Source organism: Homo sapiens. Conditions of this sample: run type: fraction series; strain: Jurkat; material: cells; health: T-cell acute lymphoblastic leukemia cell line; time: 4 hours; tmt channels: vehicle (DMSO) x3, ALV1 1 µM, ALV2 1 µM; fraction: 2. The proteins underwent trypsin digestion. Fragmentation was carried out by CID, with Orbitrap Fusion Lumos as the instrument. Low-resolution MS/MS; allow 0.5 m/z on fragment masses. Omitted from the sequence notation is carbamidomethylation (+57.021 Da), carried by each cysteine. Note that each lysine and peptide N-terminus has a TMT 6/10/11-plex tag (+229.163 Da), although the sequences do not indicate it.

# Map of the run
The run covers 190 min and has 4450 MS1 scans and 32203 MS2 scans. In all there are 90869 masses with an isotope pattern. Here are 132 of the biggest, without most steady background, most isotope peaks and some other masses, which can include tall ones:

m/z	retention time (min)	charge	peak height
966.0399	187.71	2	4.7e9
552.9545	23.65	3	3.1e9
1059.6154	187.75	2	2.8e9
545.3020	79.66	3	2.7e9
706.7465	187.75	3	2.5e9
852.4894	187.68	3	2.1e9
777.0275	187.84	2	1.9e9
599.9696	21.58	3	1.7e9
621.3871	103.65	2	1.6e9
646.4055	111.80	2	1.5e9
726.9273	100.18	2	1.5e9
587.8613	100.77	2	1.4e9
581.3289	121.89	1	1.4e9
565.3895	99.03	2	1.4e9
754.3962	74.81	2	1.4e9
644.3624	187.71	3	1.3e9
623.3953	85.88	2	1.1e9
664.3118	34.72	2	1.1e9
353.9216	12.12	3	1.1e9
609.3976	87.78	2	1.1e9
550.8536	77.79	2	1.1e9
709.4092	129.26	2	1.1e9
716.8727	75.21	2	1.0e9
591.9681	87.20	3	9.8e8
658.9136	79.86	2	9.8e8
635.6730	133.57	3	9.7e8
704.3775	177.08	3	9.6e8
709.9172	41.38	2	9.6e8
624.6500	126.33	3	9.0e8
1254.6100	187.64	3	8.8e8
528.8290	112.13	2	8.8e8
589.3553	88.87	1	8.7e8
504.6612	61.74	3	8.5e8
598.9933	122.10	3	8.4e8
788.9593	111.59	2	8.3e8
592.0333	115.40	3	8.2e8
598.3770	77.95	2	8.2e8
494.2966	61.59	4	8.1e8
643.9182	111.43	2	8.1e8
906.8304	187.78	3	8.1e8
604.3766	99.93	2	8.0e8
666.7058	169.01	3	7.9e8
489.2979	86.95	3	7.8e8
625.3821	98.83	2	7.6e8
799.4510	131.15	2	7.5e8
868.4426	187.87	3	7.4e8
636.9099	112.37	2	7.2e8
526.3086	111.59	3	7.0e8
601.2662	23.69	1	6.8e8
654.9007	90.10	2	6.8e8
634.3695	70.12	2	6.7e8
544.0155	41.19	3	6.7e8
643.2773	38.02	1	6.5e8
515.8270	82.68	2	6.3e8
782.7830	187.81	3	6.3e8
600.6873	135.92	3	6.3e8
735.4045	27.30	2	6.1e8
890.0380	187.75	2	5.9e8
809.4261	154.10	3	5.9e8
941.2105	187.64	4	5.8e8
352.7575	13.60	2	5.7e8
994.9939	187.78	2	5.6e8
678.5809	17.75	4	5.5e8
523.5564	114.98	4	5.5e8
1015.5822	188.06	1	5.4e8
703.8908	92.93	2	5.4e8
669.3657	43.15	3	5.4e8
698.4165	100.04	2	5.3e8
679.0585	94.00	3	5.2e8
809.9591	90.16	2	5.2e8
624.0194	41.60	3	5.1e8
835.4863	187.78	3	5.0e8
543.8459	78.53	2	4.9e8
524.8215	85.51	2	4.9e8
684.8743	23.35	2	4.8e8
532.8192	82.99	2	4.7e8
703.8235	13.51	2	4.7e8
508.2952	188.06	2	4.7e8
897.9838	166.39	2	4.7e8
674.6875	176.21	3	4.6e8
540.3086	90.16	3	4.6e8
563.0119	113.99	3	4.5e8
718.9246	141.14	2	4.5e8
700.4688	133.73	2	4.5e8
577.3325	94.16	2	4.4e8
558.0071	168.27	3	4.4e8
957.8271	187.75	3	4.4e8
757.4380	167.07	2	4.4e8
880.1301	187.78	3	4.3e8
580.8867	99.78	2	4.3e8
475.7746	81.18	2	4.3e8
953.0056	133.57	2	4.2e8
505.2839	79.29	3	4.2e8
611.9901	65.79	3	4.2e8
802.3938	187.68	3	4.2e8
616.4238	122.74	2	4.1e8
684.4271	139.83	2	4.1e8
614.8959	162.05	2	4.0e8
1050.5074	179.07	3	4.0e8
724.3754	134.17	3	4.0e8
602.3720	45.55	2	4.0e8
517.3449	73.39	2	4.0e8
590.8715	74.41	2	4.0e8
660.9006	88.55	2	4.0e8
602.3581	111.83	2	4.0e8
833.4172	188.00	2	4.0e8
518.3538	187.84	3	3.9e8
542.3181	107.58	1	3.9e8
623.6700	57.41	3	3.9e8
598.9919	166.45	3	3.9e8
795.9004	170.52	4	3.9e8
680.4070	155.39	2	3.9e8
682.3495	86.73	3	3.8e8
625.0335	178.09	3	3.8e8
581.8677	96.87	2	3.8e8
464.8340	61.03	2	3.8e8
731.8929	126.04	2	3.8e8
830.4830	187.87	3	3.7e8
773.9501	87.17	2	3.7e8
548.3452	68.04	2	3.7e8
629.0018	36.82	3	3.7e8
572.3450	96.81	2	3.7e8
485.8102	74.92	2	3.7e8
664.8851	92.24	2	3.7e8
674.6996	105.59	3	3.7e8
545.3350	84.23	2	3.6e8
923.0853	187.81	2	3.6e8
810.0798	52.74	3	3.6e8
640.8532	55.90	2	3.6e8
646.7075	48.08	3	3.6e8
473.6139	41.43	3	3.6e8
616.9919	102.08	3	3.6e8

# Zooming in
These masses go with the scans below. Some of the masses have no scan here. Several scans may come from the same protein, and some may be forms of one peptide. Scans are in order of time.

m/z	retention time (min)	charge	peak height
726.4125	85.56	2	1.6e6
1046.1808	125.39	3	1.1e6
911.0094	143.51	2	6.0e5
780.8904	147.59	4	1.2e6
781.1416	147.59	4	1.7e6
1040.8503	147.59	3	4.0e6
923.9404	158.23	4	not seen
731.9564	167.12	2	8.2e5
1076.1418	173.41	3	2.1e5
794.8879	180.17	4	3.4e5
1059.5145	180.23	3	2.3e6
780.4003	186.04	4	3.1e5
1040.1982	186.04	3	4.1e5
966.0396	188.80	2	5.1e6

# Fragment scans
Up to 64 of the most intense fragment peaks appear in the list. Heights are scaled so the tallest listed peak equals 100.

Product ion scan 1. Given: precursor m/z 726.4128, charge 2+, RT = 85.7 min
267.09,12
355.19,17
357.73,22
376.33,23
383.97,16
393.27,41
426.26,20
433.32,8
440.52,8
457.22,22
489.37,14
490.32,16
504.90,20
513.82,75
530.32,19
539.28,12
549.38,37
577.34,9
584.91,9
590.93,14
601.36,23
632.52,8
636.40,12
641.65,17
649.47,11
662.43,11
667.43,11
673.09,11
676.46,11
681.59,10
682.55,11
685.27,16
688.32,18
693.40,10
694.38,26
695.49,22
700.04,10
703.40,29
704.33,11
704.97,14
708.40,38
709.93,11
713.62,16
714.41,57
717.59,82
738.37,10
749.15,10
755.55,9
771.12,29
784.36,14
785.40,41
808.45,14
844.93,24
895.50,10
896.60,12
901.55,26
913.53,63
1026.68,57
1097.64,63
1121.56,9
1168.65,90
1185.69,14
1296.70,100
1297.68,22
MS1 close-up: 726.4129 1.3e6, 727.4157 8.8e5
Ranking:
  TAQALAQLAAQH, probability 99%
Matched peaks:
ion	m/z
y3 +AQH	355.19
y5 +LA	539.28
y6 +Q	667.43
y7 +A	738.37
y11	1121.56
b3 +TAQ	530.32
b4 +A	601.36
b5 +L	714.41
b6 +A	785.40
b7 +Q	913.53
b8 +L	1026.68
b9 +A	1097.64
b10 +A	1168.65
b11 +Q	1296.70
y2-17	267.09
b7-18	895.50
y4 or y8(2+)	426.26
p-18(2+)	717.59
b11 M+1	1297.68

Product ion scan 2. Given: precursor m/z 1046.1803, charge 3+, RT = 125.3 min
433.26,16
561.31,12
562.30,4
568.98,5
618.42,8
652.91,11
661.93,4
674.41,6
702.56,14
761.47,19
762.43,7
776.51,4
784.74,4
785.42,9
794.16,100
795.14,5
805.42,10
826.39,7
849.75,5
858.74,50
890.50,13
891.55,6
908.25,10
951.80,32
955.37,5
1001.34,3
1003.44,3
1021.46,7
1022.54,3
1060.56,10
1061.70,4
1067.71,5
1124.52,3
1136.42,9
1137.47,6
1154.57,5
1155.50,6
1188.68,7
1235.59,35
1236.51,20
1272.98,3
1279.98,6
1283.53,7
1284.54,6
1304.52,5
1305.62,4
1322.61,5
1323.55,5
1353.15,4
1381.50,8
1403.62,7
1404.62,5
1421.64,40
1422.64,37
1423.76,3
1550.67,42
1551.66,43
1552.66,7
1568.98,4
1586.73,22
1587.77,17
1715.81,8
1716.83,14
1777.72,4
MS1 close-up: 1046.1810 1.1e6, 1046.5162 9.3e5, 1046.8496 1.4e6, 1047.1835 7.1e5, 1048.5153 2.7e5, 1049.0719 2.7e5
Ranking:
  ADEM[Oxidation]LSEDVSVEPEGDQGLESLQGK, probability 99%
Matched peaks:
ion	m/z
y2 +GK	433.26
y3 +Q	561.31
y4 +L	674.41
y5 +S	761.47
y6 +E	890.50
y8 +GL	1060.56
y9 +Q	1188.68
y13	1586.73
y13(2+)	794.16
y14 +E	1715.81
y14(2+)	858.74
y16(2+) +SV	951.80
b5	805.42
b7 +SE	1021.46
b8 +D	1136.42
b9 +V	1235.59
b9(2+)	618.42
b10 +S	1322.61
b11 +V	1421.64
b12 +E	1550.67
b10-18	1304.52
b11-18	1403.62
y15(2+) or b15-18(2+)	908.25
y3 M+1	562.30
y5 M+1	762.43
y6 M+1	891.55
b7 M+1	1022.54
y8 M+1	1061.70
b8 M+1	1137.47
b9 M+1	1236.51
b10-18 M+1	1305.62
b10 M+1	1323.55
b11-18 M+1	1404.62
b11 M+1	1422.64
b12 M+1	1551.66
y13 M+1	1587.77

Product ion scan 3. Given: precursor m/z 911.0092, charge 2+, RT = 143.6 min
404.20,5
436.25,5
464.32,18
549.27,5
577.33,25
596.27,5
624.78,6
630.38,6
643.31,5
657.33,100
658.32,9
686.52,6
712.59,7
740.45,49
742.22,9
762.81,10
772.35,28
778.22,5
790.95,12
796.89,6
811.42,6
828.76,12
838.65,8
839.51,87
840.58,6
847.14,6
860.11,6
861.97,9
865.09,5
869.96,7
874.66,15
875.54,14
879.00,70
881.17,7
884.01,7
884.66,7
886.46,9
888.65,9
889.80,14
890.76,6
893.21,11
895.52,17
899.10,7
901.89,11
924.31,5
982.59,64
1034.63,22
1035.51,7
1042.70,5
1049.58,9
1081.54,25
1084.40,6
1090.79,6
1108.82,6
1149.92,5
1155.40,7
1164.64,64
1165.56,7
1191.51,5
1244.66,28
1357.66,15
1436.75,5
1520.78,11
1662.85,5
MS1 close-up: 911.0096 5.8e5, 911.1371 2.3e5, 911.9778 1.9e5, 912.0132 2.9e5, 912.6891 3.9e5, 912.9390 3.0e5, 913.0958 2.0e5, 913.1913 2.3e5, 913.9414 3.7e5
Ranking:
  AYLYVPLN[Deamidated]GSQPIR, probability 99%
Matched peaks:
ion	m/z
y6	657.33
y7 +N[Deamidated]	772.35
y9 +PL	982.59
y10 +V	1081.54
y11 +Y	1244.66
y12 +L	1357.66
y13 +Y	1520.78
b2 +AY	464.32
b3 +L	577.33
b4 +Y	740.45
b5 +V	839.51
b7 +PL	1049.58
b8 +N[Deamidated]	1164.64
b11 +GSQ	1436.75
a2	436.25
a3	549.27
a5	811.42
p-18(2+)	901.89
y6 M+1	658.32
b5 M+1	840.58
b8 M+1	1165.56

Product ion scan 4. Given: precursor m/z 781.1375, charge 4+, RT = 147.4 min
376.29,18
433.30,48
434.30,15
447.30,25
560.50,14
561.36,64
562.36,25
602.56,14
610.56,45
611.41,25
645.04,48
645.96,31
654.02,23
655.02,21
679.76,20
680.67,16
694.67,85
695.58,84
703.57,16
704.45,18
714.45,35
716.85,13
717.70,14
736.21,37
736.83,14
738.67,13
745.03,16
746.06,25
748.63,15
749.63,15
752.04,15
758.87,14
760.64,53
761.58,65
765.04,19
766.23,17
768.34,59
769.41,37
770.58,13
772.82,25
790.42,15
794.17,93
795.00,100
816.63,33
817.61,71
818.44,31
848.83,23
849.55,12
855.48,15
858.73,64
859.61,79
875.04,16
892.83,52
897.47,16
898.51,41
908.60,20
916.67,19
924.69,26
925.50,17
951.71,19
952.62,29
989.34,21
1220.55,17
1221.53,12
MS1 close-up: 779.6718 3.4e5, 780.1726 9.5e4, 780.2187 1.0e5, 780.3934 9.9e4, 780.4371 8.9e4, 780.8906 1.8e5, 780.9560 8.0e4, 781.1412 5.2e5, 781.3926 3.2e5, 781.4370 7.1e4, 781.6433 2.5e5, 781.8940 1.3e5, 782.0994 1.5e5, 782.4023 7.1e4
Ranking:
  ADEMLSEDVSVEPEGDQGLESLQGK isolated at M+1, probability 85%
  other, probability 15%
Matched peaks:
ion	m/z
y1 +K	376.29
y2 +G	433.30
y3 +Q	561.36
y5 +SL	761.58
y13(2+)	794.17
y14(2+) +E	858.73
y16(2+) +SV	951.71
b12(2+)	768.34
b13(2+) +P	816.63
b12-18(2+)	758.87
y2 M+1	434.30
y3 M+1	562.36

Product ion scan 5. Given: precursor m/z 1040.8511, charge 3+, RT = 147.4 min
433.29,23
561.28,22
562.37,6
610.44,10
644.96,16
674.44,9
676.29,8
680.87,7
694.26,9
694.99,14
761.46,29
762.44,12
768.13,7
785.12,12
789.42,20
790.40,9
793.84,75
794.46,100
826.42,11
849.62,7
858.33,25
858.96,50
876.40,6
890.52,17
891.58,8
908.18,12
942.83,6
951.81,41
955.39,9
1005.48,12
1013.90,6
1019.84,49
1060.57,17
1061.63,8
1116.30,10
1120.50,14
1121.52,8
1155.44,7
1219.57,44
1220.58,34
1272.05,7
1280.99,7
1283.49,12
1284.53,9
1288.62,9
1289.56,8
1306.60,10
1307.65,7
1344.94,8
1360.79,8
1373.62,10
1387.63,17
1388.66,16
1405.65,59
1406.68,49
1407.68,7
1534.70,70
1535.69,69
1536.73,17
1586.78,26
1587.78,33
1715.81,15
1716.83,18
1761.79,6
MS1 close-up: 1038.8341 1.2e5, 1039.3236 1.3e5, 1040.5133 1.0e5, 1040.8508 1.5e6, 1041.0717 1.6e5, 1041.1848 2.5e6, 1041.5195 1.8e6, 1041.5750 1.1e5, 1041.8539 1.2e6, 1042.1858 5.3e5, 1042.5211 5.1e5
Against scan 2, this peptide measures about 15.99 Da lighter. Shared peaks include that scan's y4, y5, y6, y8, y13, y13(2+), y14 and y16(2+). Moved by the same mass, divided by the ion's charge: that scan's b5 to 789.42, b7 to 1005.48, b8 to 1120.50, b9 to 1219.57, b9(2+) to 610.44.
Ranking:
  ADEMLSEDVSVEPEGDQGLESLQGK, probability 99%
Matched peaks:
ion	m/z
y2 +GK	433.29
y3 +Q	561.28
y4 +L	674.44
y5 +S	761.46
y6 +E	890.52
y8 +GL	1060.57
y11 +GDQ	1360.79
y11(2+)	680.87
y13 +PE	1586.78
y13(2+)	793.84
y14 +E	1715.81
y15(2+) +V	908.18
y16(2+) +S	951.81
b4	676.29
b5 +L	789.42
b6 +S	876.40
b7 +E	1005.48
b8 +D	1120.50
b9 +V	1219.57
b9(2+)	610.44
b10 +S	1306.60
b11 +V	1405.65
b12 +E	1534.70
b12(2+)	768.13
b19(2+)	1116.30
b24(2+)	1373.62
y13-18(2+)	785.12
y14-18(2+)	849.62
b11-18	1387.63
y14(2+) or b6-18	858.33
y22(2+) or b10-18	1288.62
y3 M+1	562.37
y5 M+1	762.44
b5 M+1	790.40
y6 M+1	891.58
y8 M+1	1061.63
b8 M+1	1121.52
b9 M+1	1220.58
b10 M+1	1307.65
b11-18 M+1	1388.66
b11 M+1	1406.68
b12 M+1	1535.69
y14 M+1	1716.83

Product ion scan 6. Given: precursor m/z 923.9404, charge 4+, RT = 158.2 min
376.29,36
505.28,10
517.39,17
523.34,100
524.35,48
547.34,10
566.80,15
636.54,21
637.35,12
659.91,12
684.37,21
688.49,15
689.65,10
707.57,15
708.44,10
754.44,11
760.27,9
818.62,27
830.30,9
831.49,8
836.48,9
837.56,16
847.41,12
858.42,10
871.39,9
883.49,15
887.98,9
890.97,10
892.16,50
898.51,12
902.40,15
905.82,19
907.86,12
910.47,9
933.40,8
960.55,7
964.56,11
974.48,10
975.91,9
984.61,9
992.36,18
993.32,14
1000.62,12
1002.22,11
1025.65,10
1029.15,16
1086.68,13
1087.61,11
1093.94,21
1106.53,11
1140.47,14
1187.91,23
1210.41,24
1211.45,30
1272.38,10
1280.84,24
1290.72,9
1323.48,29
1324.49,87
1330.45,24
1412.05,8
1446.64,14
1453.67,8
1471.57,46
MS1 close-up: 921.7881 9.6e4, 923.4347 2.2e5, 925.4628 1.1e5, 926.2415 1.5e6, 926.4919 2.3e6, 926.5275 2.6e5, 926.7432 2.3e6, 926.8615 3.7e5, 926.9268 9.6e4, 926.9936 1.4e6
Ranking:
  AFVHWYVGEGMEEGEFSEAREDM[Oxidation]AALEK isolated at M+1, probability 75%
  other, probability 25%
Matched peaks:
ion	m/z
y1 +K	376.29
y2 +E	505.28
y13(2+)	871.39
y15(2+) +GE	964.56
y16(2+) +E	1029.15
y17(2+) +E	1093.94
y19(2+) +GM	1187.91
y21(2+) +GE	1280.84
y22(2+) +V	1330.45
y23(2+) +Y	1412.05
b3 +AFV	547.34
b4 +H	684.37
b6(2+) +WY	517.39
b7(2+) +V	566.80
b9(2+) +GE	659.91
b10(2+) +G	688.49
b12(2+) +ME	818.62
b15(2+) +EGE	975.91
b21(3+)	890.97
b25(3+)	1025.65
b14-18(2+)	902.40
y9-17 or a9	1290.72

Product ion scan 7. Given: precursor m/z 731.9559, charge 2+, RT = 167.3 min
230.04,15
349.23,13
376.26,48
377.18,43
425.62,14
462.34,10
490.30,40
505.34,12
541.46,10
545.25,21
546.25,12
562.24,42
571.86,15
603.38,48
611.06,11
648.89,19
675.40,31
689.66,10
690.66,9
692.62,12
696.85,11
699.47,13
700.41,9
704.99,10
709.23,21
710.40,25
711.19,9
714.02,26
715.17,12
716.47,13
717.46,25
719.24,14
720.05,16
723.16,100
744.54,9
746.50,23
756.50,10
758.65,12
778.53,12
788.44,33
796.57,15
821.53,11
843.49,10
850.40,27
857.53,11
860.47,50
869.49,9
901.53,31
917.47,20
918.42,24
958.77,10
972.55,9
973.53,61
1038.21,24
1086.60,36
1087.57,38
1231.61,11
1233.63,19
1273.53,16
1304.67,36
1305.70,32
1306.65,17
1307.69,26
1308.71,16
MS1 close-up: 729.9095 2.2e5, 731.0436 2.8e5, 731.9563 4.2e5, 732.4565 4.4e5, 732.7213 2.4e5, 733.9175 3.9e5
Ranking:
  FILNALGEK, probability 99%
Matched peaks:
ion	m/z
y1 +K	376.26
y2 +E	505.34
y3 +G	562.24
y4 +L	675.40
y5 +A	746.50
y6 +N	860.47
y7 +L	973.53
y8 +I	1086.60
b2 +FI	490.30
b3 +L	603.38
b4 +N	717.46
b5 +A	788.44
b6 +L	901.53
b8 +GE	1087.57
y3-17	545.25
y6-17	843.49
b4-18	699.47
a1	349.23
a2	462.34
p-18(2+)	723.16

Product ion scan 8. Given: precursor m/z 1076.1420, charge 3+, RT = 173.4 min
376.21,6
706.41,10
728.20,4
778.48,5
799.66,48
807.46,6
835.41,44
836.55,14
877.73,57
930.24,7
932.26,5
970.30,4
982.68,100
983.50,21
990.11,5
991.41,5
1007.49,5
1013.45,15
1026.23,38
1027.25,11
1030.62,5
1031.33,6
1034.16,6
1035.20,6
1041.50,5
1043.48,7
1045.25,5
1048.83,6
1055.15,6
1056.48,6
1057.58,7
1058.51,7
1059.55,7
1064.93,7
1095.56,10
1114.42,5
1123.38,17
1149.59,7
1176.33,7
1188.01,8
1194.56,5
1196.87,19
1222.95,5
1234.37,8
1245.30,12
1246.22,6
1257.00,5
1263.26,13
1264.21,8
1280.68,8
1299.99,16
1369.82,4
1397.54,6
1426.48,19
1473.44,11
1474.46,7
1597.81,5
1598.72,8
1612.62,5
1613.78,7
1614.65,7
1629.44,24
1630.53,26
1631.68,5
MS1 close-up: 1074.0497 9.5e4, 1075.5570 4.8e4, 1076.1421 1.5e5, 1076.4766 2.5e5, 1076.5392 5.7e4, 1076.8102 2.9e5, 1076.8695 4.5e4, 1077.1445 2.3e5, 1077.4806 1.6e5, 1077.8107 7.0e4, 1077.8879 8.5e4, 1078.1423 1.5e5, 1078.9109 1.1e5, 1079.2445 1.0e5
Ranking: unidentified

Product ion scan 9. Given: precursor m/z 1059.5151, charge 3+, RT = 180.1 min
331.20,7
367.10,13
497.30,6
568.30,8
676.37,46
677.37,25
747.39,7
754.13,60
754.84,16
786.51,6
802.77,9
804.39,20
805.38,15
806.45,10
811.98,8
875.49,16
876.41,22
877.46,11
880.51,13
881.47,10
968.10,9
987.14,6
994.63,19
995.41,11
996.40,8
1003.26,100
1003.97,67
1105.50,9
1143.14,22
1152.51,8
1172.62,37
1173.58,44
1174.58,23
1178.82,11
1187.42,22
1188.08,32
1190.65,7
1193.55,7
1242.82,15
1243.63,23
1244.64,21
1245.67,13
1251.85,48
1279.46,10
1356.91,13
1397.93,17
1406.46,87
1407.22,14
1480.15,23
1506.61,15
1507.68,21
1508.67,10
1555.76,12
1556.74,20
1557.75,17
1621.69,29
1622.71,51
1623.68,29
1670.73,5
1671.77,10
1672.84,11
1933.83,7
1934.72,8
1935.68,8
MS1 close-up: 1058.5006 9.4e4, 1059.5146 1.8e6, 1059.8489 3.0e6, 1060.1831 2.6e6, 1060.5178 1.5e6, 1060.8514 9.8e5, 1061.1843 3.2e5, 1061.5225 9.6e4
Ranking:
  TPSTMENDSSNLDPSQAPSLAQPLVFSN, probability 90%
Matched peaks:
ion	m/z
y3 +FSN	367.10
y6 +PLV	676.37
y7 +Q	804.39
y8 +A	875.49
y11 +PSL	1172.62
y12 +A	1243.63
y15 +PSQ	1555.76
y16 +D	1670.73
b1 +T	331.20
b5	747.39
b6 +E	876.41
b8 +ND	1105.50
b10 +SS	1279.46
b12 +NL	1506.61
b12(2+)	754.13
b13 +D	1621.69
b16 +PSQ	1933.83
b17(2+) +A	1003.26
b21(2+)	1187.42
y7-18	786.51
b3-18	497.30
y6 M+1	677.37
b6 M+1	877.46
y12 M+1	1244.64
b16 M+1	1934.72

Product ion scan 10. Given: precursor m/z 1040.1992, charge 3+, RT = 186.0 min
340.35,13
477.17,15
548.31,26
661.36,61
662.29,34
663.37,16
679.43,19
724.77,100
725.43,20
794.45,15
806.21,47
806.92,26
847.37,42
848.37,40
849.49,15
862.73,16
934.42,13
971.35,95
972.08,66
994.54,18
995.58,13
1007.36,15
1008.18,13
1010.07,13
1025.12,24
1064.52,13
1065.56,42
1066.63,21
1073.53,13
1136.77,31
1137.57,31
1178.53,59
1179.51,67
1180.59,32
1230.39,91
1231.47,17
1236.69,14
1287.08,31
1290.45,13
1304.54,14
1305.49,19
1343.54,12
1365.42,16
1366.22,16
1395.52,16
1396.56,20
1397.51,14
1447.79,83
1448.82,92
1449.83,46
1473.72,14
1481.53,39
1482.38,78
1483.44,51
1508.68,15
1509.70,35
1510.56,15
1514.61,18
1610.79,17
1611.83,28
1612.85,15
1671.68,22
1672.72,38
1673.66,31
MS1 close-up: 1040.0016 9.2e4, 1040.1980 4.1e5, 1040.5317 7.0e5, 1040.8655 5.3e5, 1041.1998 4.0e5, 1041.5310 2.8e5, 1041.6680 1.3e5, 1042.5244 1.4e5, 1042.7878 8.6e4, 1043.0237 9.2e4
Ranking:
  CSAIWSEDGCIYPATIASIDFKR, probability 99%
Matched peaks:
ion	m/z
y3 +FKR	679.43
y3(2+)	340.35
y4 +D	794.45
y6 +SI	994.54
y7 +A	1065.56
y11	1447.79
y11(2+)	724.77
y12 +Y	1610.79
y12(2+)	806.21
y13(2+) +I	862.73
y18(2+)	1136.77
y22(2+)	1365.42
b2 +CS	477.17
b3 +A	548.31
b5 +IW	847.37
b6 +S	934.42
b8 +ED	1178.53
b10 +GC	1395.52
b11 +I	1508.68
b12 +Y	1671.68
b4 or y3-18	661.36
b15(2+) or y15(2+)	971.35
y6 M+1	995.58
y7 M+1	1066.63
y11 M+1	1448.82

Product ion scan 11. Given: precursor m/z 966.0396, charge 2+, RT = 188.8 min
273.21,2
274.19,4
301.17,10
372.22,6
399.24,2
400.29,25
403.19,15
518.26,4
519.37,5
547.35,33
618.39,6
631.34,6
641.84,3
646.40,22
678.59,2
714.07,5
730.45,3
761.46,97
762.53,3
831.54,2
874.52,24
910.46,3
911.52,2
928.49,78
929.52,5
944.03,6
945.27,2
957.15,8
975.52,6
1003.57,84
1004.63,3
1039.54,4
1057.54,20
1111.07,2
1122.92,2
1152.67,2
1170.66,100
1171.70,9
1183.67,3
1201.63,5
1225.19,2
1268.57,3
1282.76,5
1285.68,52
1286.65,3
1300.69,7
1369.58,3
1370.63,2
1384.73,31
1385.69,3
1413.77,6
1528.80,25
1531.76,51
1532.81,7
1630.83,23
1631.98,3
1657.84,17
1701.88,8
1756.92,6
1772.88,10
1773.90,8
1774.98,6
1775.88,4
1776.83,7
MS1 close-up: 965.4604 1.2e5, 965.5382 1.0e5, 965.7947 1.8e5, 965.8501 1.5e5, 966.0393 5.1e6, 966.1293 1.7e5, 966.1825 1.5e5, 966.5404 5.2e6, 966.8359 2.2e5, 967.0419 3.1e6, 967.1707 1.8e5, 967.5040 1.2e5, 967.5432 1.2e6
Ranking:
  AVFVDLEPTVIDEVR, probability 99%
Matched peaks:
ion	m/z
y2 +VR	274.19
y3 +E	403.19
y4 +D	518.26
y5 +I	631.34
y6 +V	730.45
y7 +T	831.54
y8 +P	928.49
y9 +E	1057.54
y10 +L	1170.66
y11 +D	1285.68
y12 +V	1384.73
y13 +F	1531.76
y14 +V	1630.83
b1 +A	301.17
b2 +V	400.29
b3 +F	547.35
b4 +V	646.40
b5 +D	761.46
b6 +L	874.52
b7 +E	1003.57
b9 +PT	1201.63
b10 +V	1300.69
b11 +I	1413.77
b12 +D	1528.80
b13 +E	1657.84
b14 +V	1756.92
y8-18	910.46
y9-18	1039.54
y10-18	1152.67
y11-17	1268.57
b9-18	1183.67
b10-18	1282.76
a1	273.21
a2	372.22
a3	519.37
a4	618.39
a7	975.52
p-18(2+)	957.15
b5 M+1	762.53
y8 M+1	929.52
b7 M+1	1004.63
y10 M+1	1171.70
y11 M+1	1286.65
y12 M+1	1385.69
y13 M+1	1532.81
y14 M+1	1631.98

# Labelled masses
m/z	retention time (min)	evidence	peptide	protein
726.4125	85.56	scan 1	TAQALAQLAAQH	UBAP2L
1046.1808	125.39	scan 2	ADEM[Oxidation]LSEDVSVEPEGDQGLESLQGK	WNK1
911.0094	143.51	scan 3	AYLYVPLN[Deamidated]GSQPIR	FAM221A
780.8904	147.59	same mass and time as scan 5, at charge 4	ADEMLSEDVSVEPEGDQGLESLQGK	WNK1
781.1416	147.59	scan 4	ADEMLSEDVSVEPEGDQGLESLQGK isolated at M+1	WNK1
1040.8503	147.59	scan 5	ADEMLSEDVSVEPEGDQGLESLQGK	WNK1
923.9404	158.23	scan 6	AFVHWYVGEGMEEGEFSEAREDM[Oxidation]AALEK isolated at M+1 (uncertain)	TUBA1B (or a close relative), if the peptide is right
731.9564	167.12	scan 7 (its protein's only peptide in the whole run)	FILNALGEK	VARS2 (rests on one peptide)
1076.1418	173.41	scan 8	unknown	-
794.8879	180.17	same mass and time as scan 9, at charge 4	TPSTMENDSSNLDPSQAPSLAQPLVFSN	UBAP2L
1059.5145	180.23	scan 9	TPSTMENDSSNLDPSQAPSLAQPLVFSN	UBAP2L
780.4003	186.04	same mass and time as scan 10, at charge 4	CSAIWSEDGCIYPATIASIDFKR	SMN1
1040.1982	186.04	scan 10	CSAIWSEDGCIYPATIASIDFKR	SMN1
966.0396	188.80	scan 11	AVFVDLEPTVIDEVR	TUBA1B (or a close relative)

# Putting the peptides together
- Scans 1 and 9: 2 peptides of Ubiquitin-associated protein 2-like (UBAP2L, Q14157). These scans cover residues 291-318 and 368-379 of its 1087 residues.